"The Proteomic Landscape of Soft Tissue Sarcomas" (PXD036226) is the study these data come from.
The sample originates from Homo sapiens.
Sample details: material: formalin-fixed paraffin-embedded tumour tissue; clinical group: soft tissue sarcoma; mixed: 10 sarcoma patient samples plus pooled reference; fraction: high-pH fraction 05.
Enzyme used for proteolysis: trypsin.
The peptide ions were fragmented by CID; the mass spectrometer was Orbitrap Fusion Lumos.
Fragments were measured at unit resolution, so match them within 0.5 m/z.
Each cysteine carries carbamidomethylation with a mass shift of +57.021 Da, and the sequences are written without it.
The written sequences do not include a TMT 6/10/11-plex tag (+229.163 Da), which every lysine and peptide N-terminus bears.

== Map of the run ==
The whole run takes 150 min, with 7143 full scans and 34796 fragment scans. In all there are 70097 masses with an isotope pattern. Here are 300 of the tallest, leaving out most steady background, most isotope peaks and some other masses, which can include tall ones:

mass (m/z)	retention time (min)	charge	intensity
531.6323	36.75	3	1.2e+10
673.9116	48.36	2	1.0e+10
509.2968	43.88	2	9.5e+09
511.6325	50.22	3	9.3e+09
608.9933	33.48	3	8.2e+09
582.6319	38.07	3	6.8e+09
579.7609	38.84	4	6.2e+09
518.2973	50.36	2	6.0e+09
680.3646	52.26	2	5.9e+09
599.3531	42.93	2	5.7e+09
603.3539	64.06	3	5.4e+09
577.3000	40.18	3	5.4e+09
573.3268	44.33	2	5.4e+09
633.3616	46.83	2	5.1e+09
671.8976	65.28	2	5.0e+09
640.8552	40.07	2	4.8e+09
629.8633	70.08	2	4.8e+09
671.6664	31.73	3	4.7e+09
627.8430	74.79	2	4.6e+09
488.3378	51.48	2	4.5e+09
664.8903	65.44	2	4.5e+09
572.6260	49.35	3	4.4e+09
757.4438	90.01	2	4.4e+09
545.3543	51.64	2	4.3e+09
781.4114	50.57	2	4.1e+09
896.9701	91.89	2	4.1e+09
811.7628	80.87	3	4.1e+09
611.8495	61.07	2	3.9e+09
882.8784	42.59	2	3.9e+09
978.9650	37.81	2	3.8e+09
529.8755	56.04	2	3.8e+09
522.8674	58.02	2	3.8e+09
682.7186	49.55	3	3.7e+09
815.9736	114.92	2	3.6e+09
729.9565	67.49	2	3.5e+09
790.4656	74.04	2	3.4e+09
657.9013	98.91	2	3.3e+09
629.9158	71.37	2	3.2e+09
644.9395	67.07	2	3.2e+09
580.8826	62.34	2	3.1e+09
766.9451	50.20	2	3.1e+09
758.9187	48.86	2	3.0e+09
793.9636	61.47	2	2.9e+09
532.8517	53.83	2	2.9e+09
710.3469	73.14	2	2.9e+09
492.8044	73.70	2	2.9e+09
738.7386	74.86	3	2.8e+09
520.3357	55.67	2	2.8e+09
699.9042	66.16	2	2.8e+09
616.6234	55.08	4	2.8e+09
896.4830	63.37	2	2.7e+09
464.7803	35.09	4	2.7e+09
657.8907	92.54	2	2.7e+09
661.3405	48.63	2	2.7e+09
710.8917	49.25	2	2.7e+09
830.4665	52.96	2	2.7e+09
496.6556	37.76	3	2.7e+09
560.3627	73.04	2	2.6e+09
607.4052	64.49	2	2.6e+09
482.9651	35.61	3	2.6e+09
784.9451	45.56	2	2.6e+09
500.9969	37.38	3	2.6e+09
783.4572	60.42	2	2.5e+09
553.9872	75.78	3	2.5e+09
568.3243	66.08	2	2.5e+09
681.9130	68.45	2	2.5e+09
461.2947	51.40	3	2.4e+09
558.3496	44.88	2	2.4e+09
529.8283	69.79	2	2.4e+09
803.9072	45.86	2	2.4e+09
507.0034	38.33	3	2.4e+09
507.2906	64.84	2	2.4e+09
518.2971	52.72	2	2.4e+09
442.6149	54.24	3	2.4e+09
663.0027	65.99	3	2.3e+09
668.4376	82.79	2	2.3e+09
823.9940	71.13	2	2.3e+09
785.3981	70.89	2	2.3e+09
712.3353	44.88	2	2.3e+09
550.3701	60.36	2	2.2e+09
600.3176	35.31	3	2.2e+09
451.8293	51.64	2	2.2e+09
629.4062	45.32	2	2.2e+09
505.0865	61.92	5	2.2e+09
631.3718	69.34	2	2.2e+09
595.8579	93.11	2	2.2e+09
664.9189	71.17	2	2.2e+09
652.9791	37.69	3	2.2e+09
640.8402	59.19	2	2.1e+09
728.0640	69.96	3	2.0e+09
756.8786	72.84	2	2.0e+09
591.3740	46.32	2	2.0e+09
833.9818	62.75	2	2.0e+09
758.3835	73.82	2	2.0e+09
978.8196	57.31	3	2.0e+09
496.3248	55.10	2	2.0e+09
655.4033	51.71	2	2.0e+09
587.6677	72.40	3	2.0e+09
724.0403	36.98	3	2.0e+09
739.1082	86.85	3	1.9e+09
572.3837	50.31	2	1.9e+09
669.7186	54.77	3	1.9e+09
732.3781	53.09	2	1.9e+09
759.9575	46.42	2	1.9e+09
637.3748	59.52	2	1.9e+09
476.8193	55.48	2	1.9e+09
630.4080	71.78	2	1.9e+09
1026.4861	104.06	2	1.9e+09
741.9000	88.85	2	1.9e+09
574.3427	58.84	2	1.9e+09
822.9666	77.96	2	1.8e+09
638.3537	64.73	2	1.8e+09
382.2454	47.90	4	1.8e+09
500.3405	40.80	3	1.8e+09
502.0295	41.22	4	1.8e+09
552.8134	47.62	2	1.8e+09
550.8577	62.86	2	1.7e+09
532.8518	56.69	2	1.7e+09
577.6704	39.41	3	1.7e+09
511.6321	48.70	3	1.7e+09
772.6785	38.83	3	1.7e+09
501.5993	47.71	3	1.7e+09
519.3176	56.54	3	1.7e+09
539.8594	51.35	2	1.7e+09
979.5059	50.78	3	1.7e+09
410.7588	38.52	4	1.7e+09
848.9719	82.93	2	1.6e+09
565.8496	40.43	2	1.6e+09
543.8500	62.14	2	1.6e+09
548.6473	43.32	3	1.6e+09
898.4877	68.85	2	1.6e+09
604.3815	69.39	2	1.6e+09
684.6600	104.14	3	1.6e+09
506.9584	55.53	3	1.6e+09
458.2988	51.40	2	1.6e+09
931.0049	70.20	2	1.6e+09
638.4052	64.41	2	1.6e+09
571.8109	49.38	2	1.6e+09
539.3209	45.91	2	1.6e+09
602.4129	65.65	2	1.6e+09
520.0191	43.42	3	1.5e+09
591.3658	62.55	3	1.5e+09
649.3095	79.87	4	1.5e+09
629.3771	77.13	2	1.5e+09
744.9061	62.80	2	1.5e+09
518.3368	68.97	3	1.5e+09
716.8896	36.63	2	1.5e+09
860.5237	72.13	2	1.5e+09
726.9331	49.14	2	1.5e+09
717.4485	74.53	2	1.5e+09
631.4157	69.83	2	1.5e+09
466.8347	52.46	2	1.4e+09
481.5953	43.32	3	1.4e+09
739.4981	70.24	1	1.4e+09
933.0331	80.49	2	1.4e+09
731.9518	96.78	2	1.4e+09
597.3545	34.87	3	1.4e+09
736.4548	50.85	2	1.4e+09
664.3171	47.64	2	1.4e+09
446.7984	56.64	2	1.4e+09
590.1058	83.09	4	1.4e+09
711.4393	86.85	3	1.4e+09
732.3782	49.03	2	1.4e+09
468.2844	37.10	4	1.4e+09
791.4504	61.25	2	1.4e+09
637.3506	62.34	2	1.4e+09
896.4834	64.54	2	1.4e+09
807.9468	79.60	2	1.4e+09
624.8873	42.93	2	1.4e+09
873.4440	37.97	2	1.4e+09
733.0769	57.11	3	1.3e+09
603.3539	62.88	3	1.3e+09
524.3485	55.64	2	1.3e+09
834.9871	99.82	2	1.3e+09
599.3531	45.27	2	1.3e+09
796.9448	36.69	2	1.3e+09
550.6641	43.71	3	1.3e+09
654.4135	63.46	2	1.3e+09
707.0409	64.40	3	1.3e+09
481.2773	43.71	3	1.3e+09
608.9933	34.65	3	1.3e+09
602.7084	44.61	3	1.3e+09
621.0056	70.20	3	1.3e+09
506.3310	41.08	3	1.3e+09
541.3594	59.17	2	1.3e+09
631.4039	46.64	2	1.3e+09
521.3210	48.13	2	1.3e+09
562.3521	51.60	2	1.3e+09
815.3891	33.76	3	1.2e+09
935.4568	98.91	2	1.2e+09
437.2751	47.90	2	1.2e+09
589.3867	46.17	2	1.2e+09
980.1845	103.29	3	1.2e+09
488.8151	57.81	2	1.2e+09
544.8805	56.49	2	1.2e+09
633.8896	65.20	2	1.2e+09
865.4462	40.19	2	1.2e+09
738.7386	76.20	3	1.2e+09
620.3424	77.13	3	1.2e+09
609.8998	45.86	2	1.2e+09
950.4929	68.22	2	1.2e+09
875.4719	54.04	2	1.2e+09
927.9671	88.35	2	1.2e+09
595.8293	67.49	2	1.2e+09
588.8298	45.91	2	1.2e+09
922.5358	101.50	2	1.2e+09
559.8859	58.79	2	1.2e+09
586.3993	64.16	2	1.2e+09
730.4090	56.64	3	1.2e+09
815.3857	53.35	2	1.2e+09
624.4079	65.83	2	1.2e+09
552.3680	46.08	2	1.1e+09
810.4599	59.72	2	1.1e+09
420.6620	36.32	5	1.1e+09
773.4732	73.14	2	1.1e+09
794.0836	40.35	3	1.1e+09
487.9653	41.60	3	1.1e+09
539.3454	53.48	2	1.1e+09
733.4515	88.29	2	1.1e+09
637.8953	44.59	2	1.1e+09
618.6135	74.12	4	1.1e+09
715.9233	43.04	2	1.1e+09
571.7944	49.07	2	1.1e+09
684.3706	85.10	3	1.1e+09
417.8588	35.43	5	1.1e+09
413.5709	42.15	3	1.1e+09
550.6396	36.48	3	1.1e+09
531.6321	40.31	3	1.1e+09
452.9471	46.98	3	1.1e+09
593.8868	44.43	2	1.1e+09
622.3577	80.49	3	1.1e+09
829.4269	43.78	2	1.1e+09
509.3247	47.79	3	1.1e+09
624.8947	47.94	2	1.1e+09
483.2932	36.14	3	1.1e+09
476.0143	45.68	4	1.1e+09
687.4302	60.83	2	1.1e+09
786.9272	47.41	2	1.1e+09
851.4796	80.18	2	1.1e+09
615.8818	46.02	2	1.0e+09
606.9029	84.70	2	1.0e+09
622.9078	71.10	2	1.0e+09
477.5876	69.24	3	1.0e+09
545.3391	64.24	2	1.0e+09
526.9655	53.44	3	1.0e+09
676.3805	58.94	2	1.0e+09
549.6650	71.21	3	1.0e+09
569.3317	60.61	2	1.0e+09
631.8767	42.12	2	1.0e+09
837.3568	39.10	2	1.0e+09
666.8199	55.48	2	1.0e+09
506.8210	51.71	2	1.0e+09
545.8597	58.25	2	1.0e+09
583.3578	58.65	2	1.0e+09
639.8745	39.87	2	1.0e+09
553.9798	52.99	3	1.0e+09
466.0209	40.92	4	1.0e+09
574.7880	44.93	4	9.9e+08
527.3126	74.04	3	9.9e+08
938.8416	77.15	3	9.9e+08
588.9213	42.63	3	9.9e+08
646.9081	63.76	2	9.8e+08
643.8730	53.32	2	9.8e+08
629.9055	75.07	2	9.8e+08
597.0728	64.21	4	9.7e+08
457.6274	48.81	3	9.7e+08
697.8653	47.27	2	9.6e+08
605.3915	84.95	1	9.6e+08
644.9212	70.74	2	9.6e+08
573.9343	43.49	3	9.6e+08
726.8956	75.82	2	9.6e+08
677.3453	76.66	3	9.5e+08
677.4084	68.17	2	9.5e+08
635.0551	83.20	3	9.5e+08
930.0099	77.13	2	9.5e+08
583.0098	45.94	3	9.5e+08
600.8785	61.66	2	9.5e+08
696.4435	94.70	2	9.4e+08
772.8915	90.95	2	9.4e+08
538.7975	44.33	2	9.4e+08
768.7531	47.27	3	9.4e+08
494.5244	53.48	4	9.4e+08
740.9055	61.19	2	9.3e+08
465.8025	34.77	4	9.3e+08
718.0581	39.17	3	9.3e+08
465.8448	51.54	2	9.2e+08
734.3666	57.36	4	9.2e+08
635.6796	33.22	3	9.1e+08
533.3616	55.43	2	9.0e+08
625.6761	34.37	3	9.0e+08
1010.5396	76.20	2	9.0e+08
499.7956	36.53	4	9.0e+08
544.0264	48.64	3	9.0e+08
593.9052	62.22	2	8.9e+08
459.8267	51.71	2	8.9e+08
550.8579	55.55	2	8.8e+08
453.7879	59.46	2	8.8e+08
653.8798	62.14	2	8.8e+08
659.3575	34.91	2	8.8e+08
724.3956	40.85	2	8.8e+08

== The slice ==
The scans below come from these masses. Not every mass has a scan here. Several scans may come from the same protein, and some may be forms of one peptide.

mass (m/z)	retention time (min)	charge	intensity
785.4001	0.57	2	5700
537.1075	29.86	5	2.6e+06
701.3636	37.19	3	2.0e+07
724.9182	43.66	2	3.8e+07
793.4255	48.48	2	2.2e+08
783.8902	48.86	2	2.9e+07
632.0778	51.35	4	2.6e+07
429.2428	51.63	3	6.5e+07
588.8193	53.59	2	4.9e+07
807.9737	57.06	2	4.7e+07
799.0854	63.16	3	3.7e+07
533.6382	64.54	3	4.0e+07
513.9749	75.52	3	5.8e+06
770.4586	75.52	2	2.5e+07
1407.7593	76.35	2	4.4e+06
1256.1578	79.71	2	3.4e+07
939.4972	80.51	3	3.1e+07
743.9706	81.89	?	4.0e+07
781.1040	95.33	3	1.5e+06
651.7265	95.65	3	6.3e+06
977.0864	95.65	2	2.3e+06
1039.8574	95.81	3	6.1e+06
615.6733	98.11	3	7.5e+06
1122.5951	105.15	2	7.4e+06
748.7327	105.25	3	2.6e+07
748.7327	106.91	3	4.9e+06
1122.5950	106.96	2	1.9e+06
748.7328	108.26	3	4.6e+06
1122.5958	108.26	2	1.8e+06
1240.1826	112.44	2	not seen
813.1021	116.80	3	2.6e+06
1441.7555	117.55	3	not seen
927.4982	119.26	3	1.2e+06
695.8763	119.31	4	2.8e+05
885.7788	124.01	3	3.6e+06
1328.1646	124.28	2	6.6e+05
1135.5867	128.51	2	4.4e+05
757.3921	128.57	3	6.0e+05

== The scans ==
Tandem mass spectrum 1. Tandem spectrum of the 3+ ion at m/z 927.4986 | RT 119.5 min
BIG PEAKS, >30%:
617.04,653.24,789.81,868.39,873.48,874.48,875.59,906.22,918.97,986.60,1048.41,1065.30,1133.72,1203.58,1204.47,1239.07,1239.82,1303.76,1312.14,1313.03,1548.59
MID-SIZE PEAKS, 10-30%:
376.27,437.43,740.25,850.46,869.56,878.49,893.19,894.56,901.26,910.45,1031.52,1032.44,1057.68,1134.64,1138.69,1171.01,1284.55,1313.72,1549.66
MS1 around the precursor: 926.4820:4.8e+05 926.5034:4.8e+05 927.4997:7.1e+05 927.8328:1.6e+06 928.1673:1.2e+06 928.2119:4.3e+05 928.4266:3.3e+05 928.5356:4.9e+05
Interpreted peaks:
| m/z | ion |
|---|---|
| 873.48 | y5+ |
| 437.43 | y5++ |
| 986.60 | y6+ |
| 1133.72 | y7+ |
| 617.04 | y8++ |
| 789.81 | y11++ |
| 653.24 | b3+ |
| 740.25 | b4+ |
| 868.39 | b5+ |
| 1031.52 | b6+ |
| 1203.58 | b8+ |
| 1548.59 | b11+ |
| 1303.76 | b18++ |
| 850.46 | b5-H2O+ |
| 1284.55 | b9-H2O+ |
| 869.56 | b5+ M+1 |
| 1134.64 | y7+ M+1 |
| 1204.47 | b8+ M+1 |
| 1549.66 | b11+ M+1 |
Sequence: EFFSQYGDVMDVFIPKPFR (0.99)

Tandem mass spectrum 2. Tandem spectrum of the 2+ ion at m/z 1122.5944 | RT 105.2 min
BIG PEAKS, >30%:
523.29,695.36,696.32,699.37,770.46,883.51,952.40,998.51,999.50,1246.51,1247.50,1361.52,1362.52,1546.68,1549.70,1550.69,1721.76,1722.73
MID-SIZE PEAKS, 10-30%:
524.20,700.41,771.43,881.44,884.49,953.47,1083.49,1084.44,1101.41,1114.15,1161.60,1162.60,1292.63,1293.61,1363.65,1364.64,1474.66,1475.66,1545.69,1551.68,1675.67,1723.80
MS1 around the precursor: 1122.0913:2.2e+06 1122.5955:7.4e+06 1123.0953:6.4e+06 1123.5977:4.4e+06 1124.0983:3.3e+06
Interpreted peaks:
| m/z | ion |
|---|---|
| 523.29 | y2+ |
| 695.36 | y4+ |
| 881.44 | y6+ |
| 952.40 | y7+ |
| 1083.49 | y8+ |
| 1246.51 | y9+ |
| 1361.52 | y10+ |
| 1474.66 | y11+ |
| 1545.69 | y12+ |
| 699.37 | b4+ |
| 770.46 | b5+ |
| 883.51 | b6+ |
| 998.51 | b7+ |
| 1161.60 | b8+ |
| 1292.63 | b9+ |
| 1549.70 | b12+ |
| 1721.76 | b14+ |
| 524.20 | y2+ M+1 |
| 696.32 | y4+ M+1 |
| 771.43 | b5+ M+1 |
| 884.49 | b6+ M+1 |
| 953.47 | y7+ M+1 |
Sequence: LNLEAIN(deam)YMAADGDFK (0.99)

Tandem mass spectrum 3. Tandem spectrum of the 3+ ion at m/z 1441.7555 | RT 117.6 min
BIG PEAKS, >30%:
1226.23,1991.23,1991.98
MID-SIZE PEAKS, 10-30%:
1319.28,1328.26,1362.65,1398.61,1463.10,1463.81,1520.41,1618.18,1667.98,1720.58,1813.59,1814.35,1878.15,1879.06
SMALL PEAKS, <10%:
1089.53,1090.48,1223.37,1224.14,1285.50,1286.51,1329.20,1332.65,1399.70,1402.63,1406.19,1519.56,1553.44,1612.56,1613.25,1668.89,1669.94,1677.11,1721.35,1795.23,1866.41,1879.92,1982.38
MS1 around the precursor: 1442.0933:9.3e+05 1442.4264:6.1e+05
Interpreted peaks: nothing assigned
Sequence: not identified

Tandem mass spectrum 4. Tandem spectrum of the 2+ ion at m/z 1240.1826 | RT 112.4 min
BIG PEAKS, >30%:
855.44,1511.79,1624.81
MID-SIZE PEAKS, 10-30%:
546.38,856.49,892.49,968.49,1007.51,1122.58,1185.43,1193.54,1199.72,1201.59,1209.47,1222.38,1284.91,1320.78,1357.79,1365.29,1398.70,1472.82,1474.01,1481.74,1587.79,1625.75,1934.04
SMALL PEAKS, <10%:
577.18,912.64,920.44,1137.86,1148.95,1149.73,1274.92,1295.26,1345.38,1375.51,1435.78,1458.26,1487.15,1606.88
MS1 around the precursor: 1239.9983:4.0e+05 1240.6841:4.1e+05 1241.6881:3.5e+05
Interpreted peaks:
| m/z | ion |
|---|---|
| 546.38 | y3+ |
| 855.44 | y6+ |
| 968.49 | y7+ |
| 1357.79 | y10+ |
| 1472.82 | y11+ |
| 1587.79 | y12+ |
| 577.18 | b3+ |
| 892.49 | b6+ |
| 1007.51 | b7+ |
| 1122.58 | b8+ |
| 1398.70 | b10+ |
| 1511.79 | b11+ |
| 1624.81 | b12+ |
| 1934.04 | b15+ |
| 1606.88 | b12-H2O+ |
| 856.49 | y6+ M+1 |
| 1474.01 | y11+ M+1 |
| 1625.75 | b12+ M+1 |
Sequence: ALYLSDN(deam)DFEILPPDIGK (0.90)

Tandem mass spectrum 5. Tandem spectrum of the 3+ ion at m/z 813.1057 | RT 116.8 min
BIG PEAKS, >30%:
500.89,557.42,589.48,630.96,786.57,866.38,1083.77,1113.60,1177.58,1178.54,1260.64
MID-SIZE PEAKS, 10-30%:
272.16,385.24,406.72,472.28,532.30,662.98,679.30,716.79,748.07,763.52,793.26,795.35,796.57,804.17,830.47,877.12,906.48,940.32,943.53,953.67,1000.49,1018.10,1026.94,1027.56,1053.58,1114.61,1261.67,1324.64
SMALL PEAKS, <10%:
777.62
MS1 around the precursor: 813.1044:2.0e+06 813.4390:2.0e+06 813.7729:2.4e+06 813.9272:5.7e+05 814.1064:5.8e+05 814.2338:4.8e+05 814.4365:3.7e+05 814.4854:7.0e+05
Interpreted peaks:
| m/z | ion |
|---|---|
| 272.16 | y2+ |
| 385.24 | y3+ |
| 532.30 | y4+ |
| 866.38 | y8+ |
| 1177.58 | y11+ |
| 589.48 | y11++ |
| 1324.64 | y12+ |
| 662.98 | y12++ |
| 748.07 | y14++ |
| 830.47 | b6+ |
| 943.53 | b7+ |
| 472.28 | b7++ |
| 1000.49 | b8+ |
| 500.89 | b8++ |
| 1113.60 | b9+ |
| 557.42 | b9++ |
| 1260.64 | b10+ |
| 630.96 | b10++ |
| 679.30 | b11++ |
| 786.57 | b13++ |
| 953.67 | b17++ |
| 1026.94 | b18++ |
| 1083.77 | b19++ |
| 777.62 | b13-H2O++ |
| 1018.10 | b18-H2O++ |
| 1114.61 | b9+ M+1 |
| 1178.54 | y11+ M+1 |
| 1261.67 | b10+ M+1 |
Sequence: AMPETAIGLFPDVGGGYFLPR (0.90)

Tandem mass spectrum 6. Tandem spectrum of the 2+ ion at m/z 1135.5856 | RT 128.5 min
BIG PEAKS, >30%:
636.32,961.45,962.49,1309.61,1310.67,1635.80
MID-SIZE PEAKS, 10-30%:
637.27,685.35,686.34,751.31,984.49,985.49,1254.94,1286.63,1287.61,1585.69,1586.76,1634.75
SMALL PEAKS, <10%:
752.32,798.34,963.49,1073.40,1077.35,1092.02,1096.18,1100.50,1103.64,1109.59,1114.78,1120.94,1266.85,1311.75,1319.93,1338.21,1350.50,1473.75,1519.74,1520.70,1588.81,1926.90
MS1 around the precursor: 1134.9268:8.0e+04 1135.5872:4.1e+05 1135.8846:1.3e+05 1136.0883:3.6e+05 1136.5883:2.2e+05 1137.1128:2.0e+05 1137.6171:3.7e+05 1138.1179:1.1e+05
Interpreted peaks:
| m/z | ion |
|---|---|
| 636.32 | y5+ |
| 751.31 | y6+ |
| 961.45 | y8+ |
| 1286.63 | y11+ |
| 1585.69 | y13+ |
| 685.35 | b5+ |
| 798.34 | b6+ |
| 984.49 | b7+ |
| 1309.61 | b10+ |
| 1519.74 | b12+ |
| 1634.75 | b13+ |
| 637.27 | y5+ M+1 |
| 686.34 | b5+ M+1 |
| 985.49 | b7+ M+1 |
| 1287.61 | y11+ M+1 |
| 1520.70 | b12+ M+1 |
Sequence: DGPADIWPLDPLN(deam)GAWFR (0.90)

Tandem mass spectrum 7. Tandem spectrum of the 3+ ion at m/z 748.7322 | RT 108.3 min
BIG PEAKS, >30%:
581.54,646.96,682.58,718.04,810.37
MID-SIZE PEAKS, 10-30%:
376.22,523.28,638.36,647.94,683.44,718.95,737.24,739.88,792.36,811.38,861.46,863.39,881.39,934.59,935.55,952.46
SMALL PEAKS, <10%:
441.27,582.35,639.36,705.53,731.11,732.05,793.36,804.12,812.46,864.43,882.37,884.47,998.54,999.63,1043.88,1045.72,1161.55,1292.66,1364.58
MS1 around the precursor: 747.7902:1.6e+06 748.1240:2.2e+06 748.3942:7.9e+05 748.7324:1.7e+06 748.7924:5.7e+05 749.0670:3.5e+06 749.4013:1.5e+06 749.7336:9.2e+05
Same neutral mass as scan 2, at another charge, but 3 min later. A modification may sit on another residue here, which would move the fragments between the two sites. Recurring here: scan 2's b7+, b8+, b9+, y2+, y6+ and y7+.
Interpreted peaks:
| m/z | ion |
|---|---|
| 376.22 | y1+ |
| 523.28 | y2+ |
| 638.36 | y3+ |
| 810.37 | y5+ |
| 881.39 | y6+ |
| 952.46 | y7+ |
| 737.24 | y11++ |
| 884.47 | b6+ |
| 998.54 | b7+ |
| 1161.55 | b8+ |
| 581.54 | b8++ |
| 1292.66 | b9+ |
| 646.96 | b9++ |
| 682.58 | b10++ |
| 718.04 | b11++ |
| 804.12 | b13++ |
| 861.46 | b14++ |
| 792.36 | y5-H2O+ |
| 863.39 | y6-H2O+ |
| 639.36 | y3+ M+1 |
| 811.38 | y5+ M+1 |
| 882.37 | y6+ M+1 |
Sequence: LN(deam)LEAINYMAADGDFK (0.85)

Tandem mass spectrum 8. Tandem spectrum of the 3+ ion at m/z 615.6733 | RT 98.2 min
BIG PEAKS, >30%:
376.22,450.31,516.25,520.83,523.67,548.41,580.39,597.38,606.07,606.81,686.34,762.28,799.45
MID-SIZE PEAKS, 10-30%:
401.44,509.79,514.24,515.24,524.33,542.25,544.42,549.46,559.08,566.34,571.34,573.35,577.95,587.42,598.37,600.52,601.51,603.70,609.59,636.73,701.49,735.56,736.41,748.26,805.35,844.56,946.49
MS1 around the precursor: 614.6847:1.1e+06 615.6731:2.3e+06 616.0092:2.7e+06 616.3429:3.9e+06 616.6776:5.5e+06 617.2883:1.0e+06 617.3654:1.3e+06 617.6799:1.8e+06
Interpreted peaks:
| m/z | ion |
|---|---|
| 573.35 | y5+ |
| 686.34 | y6+ |
| 799.45 | y7+ |
| 946.49 | y8+ |
| 542.25 | y9++ |
| 606.81 | y10++ |
| 762.28 | b5+ |
| 450.31 | b6++ |
| 523.67 | b7++ |
| 580.39 | b8++ |
| 636.73 | b9++ |
| 701.49 | b10++ |
| 571.34 | b8-H2O++ |
| 609.59 | prec-H2O+++ |
Sequence: CSGVEHFILEVIGR (0.99)

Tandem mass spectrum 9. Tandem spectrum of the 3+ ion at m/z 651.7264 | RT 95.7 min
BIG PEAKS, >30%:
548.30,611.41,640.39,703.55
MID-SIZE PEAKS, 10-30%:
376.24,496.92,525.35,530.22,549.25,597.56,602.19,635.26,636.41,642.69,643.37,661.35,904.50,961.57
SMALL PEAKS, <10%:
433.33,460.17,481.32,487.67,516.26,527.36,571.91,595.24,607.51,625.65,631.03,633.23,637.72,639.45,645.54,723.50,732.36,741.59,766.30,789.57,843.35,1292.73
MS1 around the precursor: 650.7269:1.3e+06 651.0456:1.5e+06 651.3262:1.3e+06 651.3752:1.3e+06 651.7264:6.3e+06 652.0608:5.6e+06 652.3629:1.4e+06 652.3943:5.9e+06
Interpreted peaks:
| m/z | ion |
|---|---|
| 376.24 | y1+ |
| 433.33 | y2+ |
| 548.30 | y3+ |
| 661.35 | y4+ |
| 732.36 | y5+ |
| 496.92 | y7++ |
| 525.35 | y8++ |
| 527.36 | b3+ |
| 640.39 | b4+ |
| 741.59 | b5+ |
| 904.50 | b6+ |
| 961.57 | b7+ |
| 481.32 | b7++ |
| 611.41 | b9++ |
| 1292.73 | b10+ |
| 703.55 | b11++ |
| 789.57 | b13++ |
| 643.37 | y4-H2O+ |
| 516.26 | y8-H2O++ |
| 723.50 | b5-H2O+ |
| 530.22 | y3-H2O+ or b8++ |
| 549.25 | y3+ M+1 |
Sequence: ALLITYGPYAIN(deam)GK (0.99)

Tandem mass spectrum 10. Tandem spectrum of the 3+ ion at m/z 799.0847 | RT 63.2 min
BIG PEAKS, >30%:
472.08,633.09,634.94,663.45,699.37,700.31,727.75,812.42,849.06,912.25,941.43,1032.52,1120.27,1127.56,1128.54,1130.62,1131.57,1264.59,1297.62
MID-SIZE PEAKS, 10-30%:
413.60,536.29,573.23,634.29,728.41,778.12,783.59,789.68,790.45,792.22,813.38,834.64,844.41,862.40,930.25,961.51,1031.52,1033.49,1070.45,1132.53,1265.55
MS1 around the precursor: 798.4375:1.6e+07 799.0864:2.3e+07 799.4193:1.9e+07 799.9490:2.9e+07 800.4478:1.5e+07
Interpreted peaks:
| m/z | ion |
|---|---|
| 536.29 | y2+ |
| 699.37 | y3+ |
| 812.42 | y4+ |
| 941.43 | y5+ |
| 1070.45 | y6+ |
| 1127.56 | y7+ |
| 1264.59 | y8+ |
| 633.09 | y8++ |
| 912.25 | y14++ |
| 573.23 | b3+ |
| 862.40 | b6+ |
| 961.51 | b7+ |
| 1032.52 | b8+ |
| 1131.57 | b9+ |
| 634.94 | b10++ |
| 663.45 | b11++ |
| 727.75 | b12++ |
| 792.22 | b13++ |
| 849.06 | b14++ |
| 930.25 | b15++ |
| 844.41 | b6-H2O+ |
| 783.59 | b13-H2O++ |
| 813.38 | y4+ M+1 |
| 1033.49 | b8+ M+1 |
| 1128.54 | y7+ M+1 |
| 1132.53 | b9+ M+1 |
| 1265.55 | y8+ M+1 |
Sequence: N(deam)LDSTTVAVHGEEIYCK (0.90)

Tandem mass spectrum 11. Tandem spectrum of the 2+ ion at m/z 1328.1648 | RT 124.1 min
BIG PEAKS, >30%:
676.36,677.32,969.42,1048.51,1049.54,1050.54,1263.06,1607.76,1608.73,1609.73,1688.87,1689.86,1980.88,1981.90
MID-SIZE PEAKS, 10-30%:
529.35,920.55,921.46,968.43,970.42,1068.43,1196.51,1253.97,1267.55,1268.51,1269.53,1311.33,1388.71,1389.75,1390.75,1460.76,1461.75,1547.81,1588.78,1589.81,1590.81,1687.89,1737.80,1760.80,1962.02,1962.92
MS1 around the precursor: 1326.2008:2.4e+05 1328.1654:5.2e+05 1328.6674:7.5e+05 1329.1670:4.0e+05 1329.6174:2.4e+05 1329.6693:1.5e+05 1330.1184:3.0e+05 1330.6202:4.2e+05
Interpreted peaks:
| m/z | ion |
|---|---|
| 968.43 | y8+ |
| 1196.51 | y10+ |
| 1267.55 | y11+ |
| 1607.76 | y15+ |
| 529.35 | b3+ |
| 676.36 | b4+ |
| 920.55 | b6+ |
| 1048.51 | b7+ |
| 1388.71 | b11+ |
| 1588.78 | b13+ |
| 1687.89 | b14+ |
| 1589.81 | y15-H2O+ |
| 1268.51 | y11+ M+1 |
| 1590.81 | y15-H2O+ M+1 |
Sequence: EAVFPFQPGSVAEVCITFDQAN (0.90)

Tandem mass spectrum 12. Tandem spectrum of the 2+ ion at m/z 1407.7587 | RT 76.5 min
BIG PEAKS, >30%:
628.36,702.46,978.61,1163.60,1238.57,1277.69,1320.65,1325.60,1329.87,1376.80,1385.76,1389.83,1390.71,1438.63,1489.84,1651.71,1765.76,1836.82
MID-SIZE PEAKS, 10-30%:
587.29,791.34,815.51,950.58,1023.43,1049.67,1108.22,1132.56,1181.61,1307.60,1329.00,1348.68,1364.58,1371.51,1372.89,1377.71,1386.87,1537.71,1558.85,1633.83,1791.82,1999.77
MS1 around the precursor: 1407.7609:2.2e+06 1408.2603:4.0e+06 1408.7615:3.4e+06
Interpreted peaks:
| m/z | ion |
|---|---|
| 628.36 | y6+ |
| 791.34 | y7+ |
| 1023.43 | y9+ |
| 1181.61 | y11+ |
| 1238.57 | y12+ |
| 1325.60 | y13+ |
| 1438.63 | y14+ |
| 1537.71 | y15+ |
| 1651.71 | y16+ |
| 1765.76 | y17+ |
| 1836.82 | y18+ |
| 1999.77 | y19+ |
| 587.29 | b1+ |
| 702.46 | b2+ |
| 815.51 | b3+ |
| 978.61 | b4+ |
| 1049.67 | b5+ |
| 1163.60 | b6+ |
| 1277.69 | b7+ |
| 1376.80 | b8+ |
| 1489.84 | b9+ |
| 1633.83 | b11+ |
| 1791.82 | b13+ |
| 1320.65 | b21++ |
| 1307.60 | y13-H2O+ |
| 1558.85 | b10-H2O+ |
| 950.58 | a4+ |
| 1348.68 | a8+ |
| 1377.71 | b8+ M+1 |
Sequence: KDLYANNVLSGGTTMYPGIADR (0.99)

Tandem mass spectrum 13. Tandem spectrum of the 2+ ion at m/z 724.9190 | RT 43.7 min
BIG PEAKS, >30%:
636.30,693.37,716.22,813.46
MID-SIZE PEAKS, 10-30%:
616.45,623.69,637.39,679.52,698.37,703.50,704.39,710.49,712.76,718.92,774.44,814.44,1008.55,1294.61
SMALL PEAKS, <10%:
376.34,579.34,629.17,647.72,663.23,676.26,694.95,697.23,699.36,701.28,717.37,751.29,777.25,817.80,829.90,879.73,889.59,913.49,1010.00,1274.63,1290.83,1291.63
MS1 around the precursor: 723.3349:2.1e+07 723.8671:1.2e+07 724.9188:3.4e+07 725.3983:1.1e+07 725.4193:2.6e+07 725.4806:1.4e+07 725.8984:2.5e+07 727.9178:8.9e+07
Interpreted peaks:
| m/z | ion |
|---|---|
| 579.34 | y5+ |
| 636.30 | y6+ |
| 751.29 | y7+ |
| 376.34 | y7++ |
| 698.37 | b4+ |
| 813.46 | b5+ |
| 1274.63 | b10+ |
| 716.22 | prec-H2O++ |
| 637.39 | y6+ M+1 |
| 699.36 | b4+ M+1 |
| 814.44 | b5+ M+1 |
Sequence: LQVQN(deam)GPIGHR (0.98)

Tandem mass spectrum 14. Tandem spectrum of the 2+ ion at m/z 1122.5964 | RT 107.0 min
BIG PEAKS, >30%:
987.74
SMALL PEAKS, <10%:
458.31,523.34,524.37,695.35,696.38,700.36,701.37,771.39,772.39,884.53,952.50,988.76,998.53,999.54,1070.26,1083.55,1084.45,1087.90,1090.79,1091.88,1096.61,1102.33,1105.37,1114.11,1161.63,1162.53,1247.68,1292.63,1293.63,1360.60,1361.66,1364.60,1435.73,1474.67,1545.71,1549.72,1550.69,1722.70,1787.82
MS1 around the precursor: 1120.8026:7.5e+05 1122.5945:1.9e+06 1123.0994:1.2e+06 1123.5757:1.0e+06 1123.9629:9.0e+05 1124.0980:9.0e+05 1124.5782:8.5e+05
Same neutral mass as scan 7, in a different charge state. Shared peaks include scan 7's b6+, b7+, b8+, b9+, y2+ and y7+.
Interpreted peaks:
| m/z | ion |
|---|---|
| 523.34 | y2+ |
| 695.35 | y4+ |
| 952.50 | y7+ |
| 1083.55 | y8+ |
| 1360.60 | y10+ |
| 458.31 | b2+ |
| 700.36 | b4+ |
| 771.39 | b5+ |
| 884.53 | b6+ |
| 998.53 | b7+ |
| 1161.63 | b8+ |
| 1292.63 | b9+ |
| 1549.72 | b12+ |
| 524.37 | y2+ M+1 |
| 772.39 | b5+ M+1 |
| 999.54 | b7+ M+1 |
Sequence: LN(deam)LEAINYMAADGDFK (0.85)

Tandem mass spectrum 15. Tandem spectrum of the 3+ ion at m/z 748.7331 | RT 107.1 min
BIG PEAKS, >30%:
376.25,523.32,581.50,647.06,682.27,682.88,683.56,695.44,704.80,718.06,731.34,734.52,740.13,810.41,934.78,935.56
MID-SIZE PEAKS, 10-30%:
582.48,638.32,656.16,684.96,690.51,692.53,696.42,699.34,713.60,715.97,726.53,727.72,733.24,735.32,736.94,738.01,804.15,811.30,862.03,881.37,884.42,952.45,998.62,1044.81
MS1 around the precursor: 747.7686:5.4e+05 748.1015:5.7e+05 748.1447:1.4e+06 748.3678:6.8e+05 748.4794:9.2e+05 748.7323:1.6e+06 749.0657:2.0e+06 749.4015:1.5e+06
The same neutral mass as scan 14, at another charge and at about the same time. A modification may sit on another residue here, which would move the fragments between the two sites. Recurring here: scan 14's b7+, y2+, y4+ and y7+.
Interpreted peaks:
| m/z | ion |
|---|---|
| 376.25 | y1+ |
| 523.32 | y2+ |
| 638.32 | y3+ |
| 695.44 | y4+ |
| 810.41 | y5+ |
| 881.37 | y6+ |
| 952.45 | y7+ |
| 699.34 | b4+ |
| 998.62 | b7+ |
| 581.50 | b8++ |
| 647.06 | b9++ |
| 682.27 | b10++ |
| 718.06 | b11++ |
| 804.15 | b13++ |
| 934.78 | b15++ |
| 696.42 | y4+ M+1 |
| 811.30 | y5+ M+1 |
Sequence: LNLEAIN(deam)YMAADGDFK (0.55) / LN(deam)LEAINYMAADGDFK (0.35)

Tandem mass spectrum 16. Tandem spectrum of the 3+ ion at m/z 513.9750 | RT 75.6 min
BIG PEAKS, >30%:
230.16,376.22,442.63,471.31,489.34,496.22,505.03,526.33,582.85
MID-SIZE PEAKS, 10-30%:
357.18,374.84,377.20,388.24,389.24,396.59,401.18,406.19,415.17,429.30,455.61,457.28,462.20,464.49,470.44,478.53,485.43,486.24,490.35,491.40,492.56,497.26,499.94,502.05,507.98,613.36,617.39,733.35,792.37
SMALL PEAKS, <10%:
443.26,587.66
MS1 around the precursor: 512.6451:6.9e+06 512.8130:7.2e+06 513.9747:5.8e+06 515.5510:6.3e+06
Interpreted peaks:
| m/z | ion |
|---|---|
| 376.22 | y1+ |
| 489.34 | y2+ |
| 617.39 | y3+ |
| 374.84 | y4++ |
| 792.37 | b5+ |
| 396.59 | b5++ |
| 462.20 | b6++ |
| 526.33 | b7++ |
| 471.31 | y2-H2O+ |
| 507.98 | prec-H2O+++ |
| 490.35 | y2+ M+1 |
Sequence: FSSIQMQLK (0.98)

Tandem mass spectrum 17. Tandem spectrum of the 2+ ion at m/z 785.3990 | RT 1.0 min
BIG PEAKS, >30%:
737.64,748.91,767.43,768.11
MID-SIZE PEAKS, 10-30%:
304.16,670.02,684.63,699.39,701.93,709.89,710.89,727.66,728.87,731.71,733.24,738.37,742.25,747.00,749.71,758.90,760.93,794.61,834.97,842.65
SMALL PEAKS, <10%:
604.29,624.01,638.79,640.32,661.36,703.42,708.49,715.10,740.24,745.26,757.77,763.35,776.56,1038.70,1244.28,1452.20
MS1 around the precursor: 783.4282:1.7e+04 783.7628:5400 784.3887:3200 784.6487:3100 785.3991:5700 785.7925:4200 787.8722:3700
Interpreted peaks: nothing assigned
Sequence: none found

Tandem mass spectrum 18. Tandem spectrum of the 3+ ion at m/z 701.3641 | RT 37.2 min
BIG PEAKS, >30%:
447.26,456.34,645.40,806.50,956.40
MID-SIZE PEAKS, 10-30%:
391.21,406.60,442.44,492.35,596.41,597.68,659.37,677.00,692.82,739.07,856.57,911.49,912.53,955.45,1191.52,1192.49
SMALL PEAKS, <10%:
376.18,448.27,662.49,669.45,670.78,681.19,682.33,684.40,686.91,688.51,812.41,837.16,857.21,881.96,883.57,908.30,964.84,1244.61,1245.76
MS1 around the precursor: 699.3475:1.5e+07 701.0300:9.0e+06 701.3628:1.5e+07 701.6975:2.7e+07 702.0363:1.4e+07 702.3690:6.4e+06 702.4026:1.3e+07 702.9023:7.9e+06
Interpreted peaks:
| m/z | ion |
|---|---|
| 391.21 | y3+ |
| 837.16 | y7+ |
| 908.30 | y8+ |
| 1191.52 | y11+ |
| 596.41 | y11++ |
| 645.40 | y12++ |
| 812.41 | b5+ |
| 911.49 | b6+ |
| 456.34 | b6++ |
| 597.68 | b9++ |
| 856.57 | b14++ |
| 964.84 | b16++ |
| 955.45 | b16-H2O++ |
| 883.57 | a6+ |
| 912.53 | b6+ M+1 |
| 1192.49 | y11+ M+1 |
Sequence: RPETVVPGEATETDSER (0.90)

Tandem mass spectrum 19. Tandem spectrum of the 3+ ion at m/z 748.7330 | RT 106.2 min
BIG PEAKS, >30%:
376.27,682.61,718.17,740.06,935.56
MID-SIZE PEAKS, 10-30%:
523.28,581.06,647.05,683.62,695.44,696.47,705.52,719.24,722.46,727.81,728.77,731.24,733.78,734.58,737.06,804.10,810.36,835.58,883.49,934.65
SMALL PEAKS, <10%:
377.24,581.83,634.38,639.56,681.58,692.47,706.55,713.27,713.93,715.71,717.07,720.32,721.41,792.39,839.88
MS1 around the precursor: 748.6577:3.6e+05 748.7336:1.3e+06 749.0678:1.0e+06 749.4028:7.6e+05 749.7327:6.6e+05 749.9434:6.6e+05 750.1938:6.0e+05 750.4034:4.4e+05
The same precursor as scan 7, but 2 min earlier. A modification may sit on another residue here, which would move the fragments between the two sites. Recurring here: scan 7's b9++, b10++, b11++, b13++, y1+, y2+ and y5+.
Interpreted peaks:
| m/z | ion |
|---|---|
| 376.27 | y1+ |
| 523.28 | y2+ |
| 695.44 | y4+ |
| 810.36 | y5+ |
| 681.58 | y10++ |
| 883.49 | b6+ |
| 647.05 | b9++ |
| 682.61 | b10++ |
| 718.17 | b11++ |
| 804.10 | b13++ |
| 792.39 | y5-H2O+ |
| 377.24 | y1+ M+1 |
Sequence: LNLEAIN(deam)YMAADGDFK (0.60) / LN(deam)LEAINYMAADGDFK (0.10)

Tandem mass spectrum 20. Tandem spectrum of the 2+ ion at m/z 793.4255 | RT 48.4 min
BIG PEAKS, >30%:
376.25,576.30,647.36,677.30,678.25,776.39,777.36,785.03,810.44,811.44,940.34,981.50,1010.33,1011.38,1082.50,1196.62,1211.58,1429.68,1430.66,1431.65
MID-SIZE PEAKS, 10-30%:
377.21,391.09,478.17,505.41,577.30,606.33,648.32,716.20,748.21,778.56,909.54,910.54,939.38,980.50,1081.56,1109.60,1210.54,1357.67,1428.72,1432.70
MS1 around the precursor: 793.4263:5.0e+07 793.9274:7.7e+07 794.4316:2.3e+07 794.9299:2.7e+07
Interpreted peaks:
| m/z | ion |
|---|---|
| 376.25 | y1+ |
| 505.41 | y2+ |
| 576.30 | y3+ |
| 647.36 | y4+ |
| 810.44 | y5+ |
| 909.54 | y6+ |
| 980.50 | y7+ |
| 1109.60 | y8+ |
| 1196.62 | y9+ |
| 606.33 | b3+ |
| 677.30 | b4+ |
| 776.39 | b5+ |
| 939.38 | b6+ |
| 1010.33 | b7+ |
| 1081.56 | b8+ |
| 1210.54 | b9+ |
| 577.30 | y3+ M+1 |
Sequence: CSQ(deam)AVYAAEK (0.98)

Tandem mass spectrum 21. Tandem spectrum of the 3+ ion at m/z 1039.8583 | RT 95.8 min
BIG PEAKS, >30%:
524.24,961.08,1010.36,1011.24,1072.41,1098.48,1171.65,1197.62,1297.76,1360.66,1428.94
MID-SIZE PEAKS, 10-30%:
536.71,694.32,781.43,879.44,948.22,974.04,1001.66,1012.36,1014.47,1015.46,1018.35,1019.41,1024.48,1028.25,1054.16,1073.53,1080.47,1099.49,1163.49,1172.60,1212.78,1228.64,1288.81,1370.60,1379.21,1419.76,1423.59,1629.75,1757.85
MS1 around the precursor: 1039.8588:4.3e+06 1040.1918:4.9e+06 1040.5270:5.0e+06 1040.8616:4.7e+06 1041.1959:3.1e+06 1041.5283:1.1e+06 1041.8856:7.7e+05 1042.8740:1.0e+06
Interpreted peaks:
| m/z | ion |
|---|---|
| 524.24 | y4+ |
| 694.32 | y6+ |
| 781.43 | y7+ |
| 1098.48 | y10+ |
| 1197.62 | y11+ |
| 1360.66 | y12+ |
| 974.04 | y18++ |
| 1171.65 | b10+ |
| 1228.64 | b11+ |
| 1629.75 | b15+ |
| 1757.85 | b16+ |
| 961.08 | b17++ |
| 1010.36 | b18++ |
| 1054.16 | b19++ |
| 1212.78 | b22++ |
| 1297.76 | b24++ |
| 1379.21 | b25++ |
| 1428.94 | b26++ |
| 1014.47 | y19-H2O++ |
| 1001.66 | b18-H2O++ |
| 1288.81 | b24-H2O++ |
| 1419.76 | b26-H2O++ |
| 879.44 | b16++ or y8-NH3+ |
| 1080.47 | y10-H2O+ or y20++ |
| 1370.60 | b25-H2O++ or b25-NH3++ |
| 1099.49 | y10+ M+1 |
| 1172.60 | b10+ M+1 |
Sequence: GPSGLGFNIVGGTDQQYVSN(deam)DSGIYVSR (0.85)

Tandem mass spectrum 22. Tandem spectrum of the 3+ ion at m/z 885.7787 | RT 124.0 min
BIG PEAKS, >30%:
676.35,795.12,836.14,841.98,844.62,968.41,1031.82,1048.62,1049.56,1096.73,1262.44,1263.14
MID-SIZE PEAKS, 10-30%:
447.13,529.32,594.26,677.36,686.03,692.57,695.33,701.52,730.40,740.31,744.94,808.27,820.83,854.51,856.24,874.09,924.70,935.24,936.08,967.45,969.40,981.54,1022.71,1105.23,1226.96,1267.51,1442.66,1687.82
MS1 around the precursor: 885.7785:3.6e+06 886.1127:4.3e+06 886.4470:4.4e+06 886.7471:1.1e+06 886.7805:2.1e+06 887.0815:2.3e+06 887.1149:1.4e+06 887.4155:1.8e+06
Same neutral mass as scan 11, in a different charge state and at about the same time. The peaks in common include that scan's b3+, b4+, b7+, b14+, y8+ and y11+.
Interpreted peaks:
| m/z | ion |
|---|---|
| 447.13 | y4+ |
| 594.26 | y5+ |
| 695.33 | y6+ |
| 808.27 | y7+ |
| 968.41 | y8+ |
| 1267.51 | y11+ |
| 529.32 | b3+ |
| 676.35 | b4+ |
| 1048.62 | b7+ |
| 730.40 | b12++ |
| 795.12 | b13++ |
| 1687.82 | b14+ |
| 844.62 | b14++ |
| 924.70 | b15++ |
| 1031.82 | b17++ |
| 1105.23 | b18++ |
| 1226.96 | b20++ |
| 1262.44 | b21++ |
| 686.03 | b11-H2O++ |
| 1022.71 | b17-H2O++ |
| 677.36 | b4+ M+1 |
| 969.40 | y8+ M+1 |
| 1049.56 | b7+ M+1 |
Sequence: EAVFPFQPGSVAEVCITFDQAN (0.90)

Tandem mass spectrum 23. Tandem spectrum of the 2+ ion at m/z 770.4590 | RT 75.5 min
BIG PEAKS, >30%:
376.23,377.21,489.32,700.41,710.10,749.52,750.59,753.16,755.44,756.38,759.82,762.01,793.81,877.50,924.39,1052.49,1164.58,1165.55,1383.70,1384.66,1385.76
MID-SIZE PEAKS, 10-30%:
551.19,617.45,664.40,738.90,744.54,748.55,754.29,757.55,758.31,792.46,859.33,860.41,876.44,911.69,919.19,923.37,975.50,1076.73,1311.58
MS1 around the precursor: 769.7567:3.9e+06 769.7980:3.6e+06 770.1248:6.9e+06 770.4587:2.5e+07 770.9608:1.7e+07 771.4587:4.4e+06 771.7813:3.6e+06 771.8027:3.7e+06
Same neutral mass as scan 16, in a different charge state and at about the same time. The peaks in common include scan 16's b5+, y1+, y2+ and y3+.
Interpreted peaks:
| m/z | ion |
|---|---|
| 376.23 | y1+ |
| 489.32 | y2+ |
| 617.45 | y3+ |
| 748.55 | y4+ |
| 876.44 | y5+ |
| 1076.73 | y7+ |
| 551.19 | b3+ |
| 664.40 | b4+ |
| 792.46 | b5+ |
| 923.37 | b6+ |
| 1164.58 | b8+ |
| 1165.55 | b8+ M+1 |
Sequence: FSSIQMQLK (0.99)

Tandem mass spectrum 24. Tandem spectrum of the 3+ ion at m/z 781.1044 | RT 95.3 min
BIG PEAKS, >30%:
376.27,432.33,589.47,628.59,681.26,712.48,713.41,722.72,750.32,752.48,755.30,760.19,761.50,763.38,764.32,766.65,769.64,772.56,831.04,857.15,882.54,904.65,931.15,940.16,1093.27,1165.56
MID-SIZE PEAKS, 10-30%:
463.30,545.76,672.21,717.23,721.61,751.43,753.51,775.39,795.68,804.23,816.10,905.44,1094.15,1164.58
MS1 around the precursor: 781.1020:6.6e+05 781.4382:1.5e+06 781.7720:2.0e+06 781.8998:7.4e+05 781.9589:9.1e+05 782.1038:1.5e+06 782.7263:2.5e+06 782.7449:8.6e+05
Interpreted peaks: nothing assigned
Sequence: no peptide assigned

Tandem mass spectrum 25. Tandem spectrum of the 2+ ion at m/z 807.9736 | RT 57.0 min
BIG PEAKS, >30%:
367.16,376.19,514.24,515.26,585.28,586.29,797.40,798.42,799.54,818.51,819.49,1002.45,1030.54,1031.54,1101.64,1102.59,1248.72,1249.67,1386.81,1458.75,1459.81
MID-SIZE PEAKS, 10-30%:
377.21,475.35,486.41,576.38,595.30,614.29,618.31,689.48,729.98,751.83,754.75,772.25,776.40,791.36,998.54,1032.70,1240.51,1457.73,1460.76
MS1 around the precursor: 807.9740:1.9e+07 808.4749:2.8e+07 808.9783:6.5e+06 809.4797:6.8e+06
Interpreted peaks:
| m/z | ion |
|---|---|
| 376.19 | y1+ |
| 475.35 | y2+ |
| 576.38 | y3+ |
| 689.48 | y4+ |
| 818.51 | y5+ |
| 1030.54 | y7+ |
| 1101.64 | y8+ |
| 1248.72 | y9+ |
| 367.16 | b1+ |
| 514.24 | b2+ |
| 585.28 | b3+ |
| 797.40 | b5+ |
Sequence: HFAPDELTVK (0.99)

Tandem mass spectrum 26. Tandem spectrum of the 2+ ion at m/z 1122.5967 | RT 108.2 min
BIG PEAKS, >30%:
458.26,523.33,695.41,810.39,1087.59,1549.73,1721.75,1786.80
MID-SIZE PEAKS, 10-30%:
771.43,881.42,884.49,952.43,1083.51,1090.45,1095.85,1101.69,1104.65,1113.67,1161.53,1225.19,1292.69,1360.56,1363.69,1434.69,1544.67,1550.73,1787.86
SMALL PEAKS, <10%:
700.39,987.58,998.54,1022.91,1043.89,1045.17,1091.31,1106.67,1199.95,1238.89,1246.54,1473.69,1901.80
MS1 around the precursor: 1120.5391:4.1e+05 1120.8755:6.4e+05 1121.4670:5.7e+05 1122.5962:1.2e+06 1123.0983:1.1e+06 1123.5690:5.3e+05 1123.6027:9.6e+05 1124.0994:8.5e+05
The same precursor as scan 14. Recurring here: scan 14's b8+, b9+, b12+, y2+, y4+, y7+, y8+ and y10+.
Interpreted peaks:
| m/z | ion |
|---|---|
| 523.33 | y2+ |
| 695.41 | y4+ |
| 810.39 | y5+ |
| 881.42 | y6+ |
| 952.43 | y7+ |
| 1083.51 | y8+ |
| 1246.54 | y9+ |
| 1360.56 | y10+ |
| 1473.69 | y11+ |
| 1544.67 | y12+ |
| 1786.80 | y14+ |
| 1901.80 | y15+ |
| 458.26 | b2+ |
| 700.39 | b4+ |
| 771.43 | b5+ |
| 884.49 | b6+ |
| 998.54 | b7+ |
| 1161.53 | b8+ |
| 1292.69 | b9+ |
| 1363.69 | b10+ |
| 1434.69 | b11+ |
| 1549.73 | b12+ |
| 1721.75 | b14+ |
| 1113.67 | prec-H2O++ |
| 1550.73 | b12+ M+1 |
| 1787.86 | y14+ M+1 |
Sequence: LN(deam)LEAINYMAADGDFK (0.98)

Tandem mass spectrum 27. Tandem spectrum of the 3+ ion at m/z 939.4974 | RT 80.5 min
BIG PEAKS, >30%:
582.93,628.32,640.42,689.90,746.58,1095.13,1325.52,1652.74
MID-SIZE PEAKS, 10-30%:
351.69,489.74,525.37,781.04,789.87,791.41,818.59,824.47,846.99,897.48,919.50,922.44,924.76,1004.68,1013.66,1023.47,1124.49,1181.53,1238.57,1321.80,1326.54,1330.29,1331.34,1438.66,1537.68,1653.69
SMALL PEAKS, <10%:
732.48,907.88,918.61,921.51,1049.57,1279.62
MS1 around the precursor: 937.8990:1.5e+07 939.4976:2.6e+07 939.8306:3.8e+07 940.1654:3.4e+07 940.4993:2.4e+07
Compared with scan 12, the neutral mass is about 1.97 Da heavier. Shared peaks include scan 12's y6+, y7+, y9+, y11+, y12+, y13+, y14+ and y15+.
Interpreted peaks:
| m/z | ion |
|---|---|
| 628.32 | y6+ |
| 791.41 | y7+ |
| 922.44 | y8+ |
| 1023.47 | y9+ |
| 1124.49 | y10+ |
| 1181.53 | y11+ |
| 1238.57 | y12+ |
| 1325.52 | y13+ |
| 1438.66 | y14+ |
| 1537.68 | y15+ |
| 1652.74 | y16+ |
| 351.69 | b2++ |
| 489.74 | b4++ |
| 1049.57 | b5+ |
| 525.37 | b5++ |
| 582.93 | b6++ |
| 1279.62 | b7+ |
| 640.42 | b7++ |
| 689.90 | b8++ |
| 746.58 | b9++ |
| 789.87 | b10++ |
| 818.59 | b11++ |
| 846.99 | b12++ |
| 897.48 | b13++ |
| 1013.66 | b15++ |
| 1095.13 | b16++ |
| 1321.80 | b21++ |
| 1004.68 | b15-H2O++ |
| 1326.54 | y13+ M+1 |
| 1653.69 | y16+ M+1 |
Sequence: KDLYAN(deam)N(deam)VLSGGTTMYPGIADR (0.99)

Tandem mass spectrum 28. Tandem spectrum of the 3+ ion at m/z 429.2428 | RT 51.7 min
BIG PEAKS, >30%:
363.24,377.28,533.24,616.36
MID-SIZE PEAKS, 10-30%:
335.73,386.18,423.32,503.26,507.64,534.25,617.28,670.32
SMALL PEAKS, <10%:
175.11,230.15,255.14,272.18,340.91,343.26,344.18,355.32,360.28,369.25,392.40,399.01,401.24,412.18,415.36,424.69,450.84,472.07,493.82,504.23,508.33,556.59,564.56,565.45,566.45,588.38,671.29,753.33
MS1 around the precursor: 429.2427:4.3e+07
Interpreted peaks:
| m/z | ion |
|---|---|
| 175.11 | y1+ |
| 272.18 | y2+ |
| 386.18 | y3+ |
| 533.24 | y4+ |
| 670.32 | y5+ |
| 335.73 | y5++ |
| 392.40 | y6++ |
| 343.26 | b1+ |
| 503.26 | b2+ |
| 616.36 | b3+ |
| 753.33 | b4+ |
| 377.28 | b4++ |
| 450.84 | b5++ |
| 507.64 | b6++ |
| 255.14 | y2-NH3+ |
| 588.38 | a3+ |
| 423.32 | prec-H2O+++ |
| 504.23 | b2+ M+1 |
| 534.25 | y4+ M+1 |
| 617.28 | b3+ M+1 |
| 671.29 | y5+ M+1 |
Sequence: LCLHFNPR (0.99)

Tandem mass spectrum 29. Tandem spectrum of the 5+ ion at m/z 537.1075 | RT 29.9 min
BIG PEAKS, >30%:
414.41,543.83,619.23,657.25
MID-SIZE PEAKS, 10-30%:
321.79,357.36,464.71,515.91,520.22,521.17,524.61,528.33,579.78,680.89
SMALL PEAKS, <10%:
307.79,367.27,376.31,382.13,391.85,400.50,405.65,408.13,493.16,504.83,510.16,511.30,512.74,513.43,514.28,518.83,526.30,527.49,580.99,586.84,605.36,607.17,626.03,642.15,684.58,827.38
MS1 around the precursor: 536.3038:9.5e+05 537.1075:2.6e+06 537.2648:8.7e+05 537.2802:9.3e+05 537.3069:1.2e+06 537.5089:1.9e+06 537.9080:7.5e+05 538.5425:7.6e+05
Interpreted peaks:
| m/z | ion |
|---|---|
| 376.31 | y1+ |
| 605.36 | y3+ |
| 543.83 | y8+++ |
| 619.23 | y10+++ |
| 657.25 | y11+++ |
| 680.89 | y12+++ |
| 367.27 | b1+ |
| 514.28 | b2+ |
| 321.79 | b3++ |
| 357.36 | b4++ |
| 827.38 | b5+ |
| 414.41 | b5++ |
| 527.49 | b7++ |
Sequence: HM(ox)QANPEPPKKN(deam)NDK (0.80) / HM(ox)QANPEPPKKNN(deam)DK (0.05) / HM(ox)QAN(deam)PEPPKKNNDK (0.05)

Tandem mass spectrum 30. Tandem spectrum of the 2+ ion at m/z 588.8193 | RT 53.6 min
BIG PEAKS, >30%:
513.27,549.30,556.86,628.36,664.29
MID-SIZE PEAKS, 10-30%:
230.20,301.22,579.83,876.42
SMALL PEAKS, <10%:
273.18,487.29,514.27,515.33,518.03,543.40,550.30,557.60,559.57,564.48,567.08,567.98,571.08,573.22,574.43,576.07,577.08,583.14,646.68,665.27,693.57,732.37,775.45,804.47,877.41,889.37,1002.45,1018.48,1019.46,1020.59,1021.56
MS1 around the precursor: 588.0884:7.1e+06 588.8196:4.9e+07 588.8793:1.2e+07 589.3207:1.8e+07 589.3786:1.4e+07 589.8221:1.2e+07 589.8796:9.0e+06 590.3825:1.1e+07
Interpreted peaks:
| m/z | ion |
|---|---|
| 549.30 | y4+ |
| 664.29 | y5+ |
| 876.42 | y7+ |
| 301.22 | b1+ |
| 513.27 | b3+ |
| 628.36 | b4+ |
| 775.45 | b5+ |
| 889.37 | b6+ |
| 1002.45 | b7+ |
| 273.18 | a1+ |
| 579.83 | prec-H2O++ |
| 514.27 | b3+ M+1 |
| 550.30 | y4+ M+1 |
| 665.27 | y5+ M+1 |
| 877.41 | y7+ M+1 |
Sequence: APN(deam)DFNLR (0.99)

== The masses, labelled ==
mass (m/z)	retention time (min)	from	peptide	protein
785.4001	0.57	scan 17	unknown	-
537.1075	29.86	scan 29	HM(ox)QANPEPPKKN(deam)NDK (site uncertain)	RSU1
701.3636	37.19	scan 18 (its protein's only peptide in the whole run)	RPETVVPGEATETDSER	BLOC1S3 (rests on one peptide)
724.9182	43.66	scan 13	LQVQN(deam)GPIGHR	SYNJ2BP
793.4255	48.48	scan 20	CSQ(deam)AVYAAEK	CSRP1
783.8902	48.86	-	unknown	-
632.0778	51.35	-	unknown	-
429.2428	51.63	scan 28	LCLHFNPR	LGALS1
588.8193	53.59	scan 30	APN(deam)DFNLR	PYGL
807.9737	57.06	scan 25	HFAPDELTVK	HSPB1
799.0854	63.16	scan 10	N(deam)LDSTTVAVHGEEIYCK	CSRP1
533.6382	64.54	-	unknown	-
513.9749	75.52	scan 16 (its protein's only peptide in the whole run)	FSSIQMQLK	PBX1 (or a close relative) (rests on one peptide)
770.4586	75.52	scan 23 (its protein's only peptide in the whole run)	FSSIQMQLK	PBX1 (or a close relative) (rests on one peptide)
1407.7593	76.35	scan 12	KDLYANNVLSGGTTMYPGIADR	ACTA2 (or a close relative)
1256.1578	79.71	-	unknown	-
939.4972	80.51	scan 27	KDLYAN(deam)N(deam)VLSGGTTMYPGIADR	ACTA2 (or a close relative)
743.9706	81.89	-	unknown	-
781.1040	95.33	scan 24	unknown	-
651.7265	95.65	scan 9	ALLITYGPYAIN(deam)GK	METTL26
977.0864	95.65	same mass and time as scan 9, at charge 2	ALLITYGPYAIN(deam)GK	METTL26
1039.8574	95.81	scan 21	GPSGLGFNIVGGTDQQYVSN(deam)DSGIYVSR	SYNJ2BP
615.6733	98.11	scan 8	CSGVEHFILEVIGR	POGLUT1
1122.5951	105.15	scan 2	LNLEAIN(deam)YMAADGDFK	LGALS1
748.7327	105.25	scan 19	LNLEAIN(deam)YMAADGDFK (uncertain)	LGALS1, if the peptide is right
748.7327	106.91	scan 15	LNLEAIN(deam)YMAADGDFK (site uncertain)	LGALS1
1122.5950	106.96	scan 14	LN(deam)LEAINYMAADGDFK	LGALS1
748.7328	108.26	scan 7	LN(deam)LEAINYMAADGDFK	LGALS1
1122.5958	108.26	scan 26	LN(deam)LEAINYMAADGDFK	LGALS1
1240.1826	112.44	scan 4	ALYLSDN(deam)DFEILPPDIGK	RSU1
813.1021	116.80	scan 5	AMPETAIGLFPDVGGGYFLPR	HIBCH
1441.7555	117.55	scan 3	unknown	-
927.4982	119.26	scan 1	EFFSQYGDVMDVFIPKPFR	TARDBP
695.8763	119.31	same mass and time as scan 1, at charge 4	EFFSQYGDVMDVFIPKPFR	TARDBP
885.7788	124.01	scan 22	EAVFPFQPGSVAEVCITFDQAN	LGALS1
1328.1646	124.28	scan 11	EAVFPFQPGSVAEVCITFDQAN	LGALS1
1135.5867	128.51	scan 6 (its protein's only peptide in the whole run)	DGPADIWPLDPLN(deam)GAWFR	NAAA (rests on one peptide)
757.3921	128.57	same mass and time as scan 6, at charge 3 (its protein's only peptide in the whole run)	DGPADIWPLDPLN(deam)GAWFR	NAAA (rests on one peptide)

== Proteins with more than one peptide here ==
- Scans 2, 7, 11, 14, 15, 22, 26 and 28: 3 peptides of Galectin-1 (LGALS1, P09382). These scans cover residues 42-49, 75-96 and 113-128 of its 135 residues. Scan 19 may belong here too.
- Scans 4 and 29: 2 peptides of Ras suppressor protein 1 (RSU1, Q15404). These scans cover residues 138-155 and 249-263 of its 277 residues.
- Scans 10 and 20: 2 peptides of Cysteine and glycine-rich protein 1 (CSRP1, P21291). These scans cover residues 43-59 and 122-131 of its 193 residues.
- Scans 13 and 21: 2 peptides of Synaptojanin-2-binding protein (SYNJ2BP, P57105). These scans cover residues 19-46 and 100-110 of its 145 residues.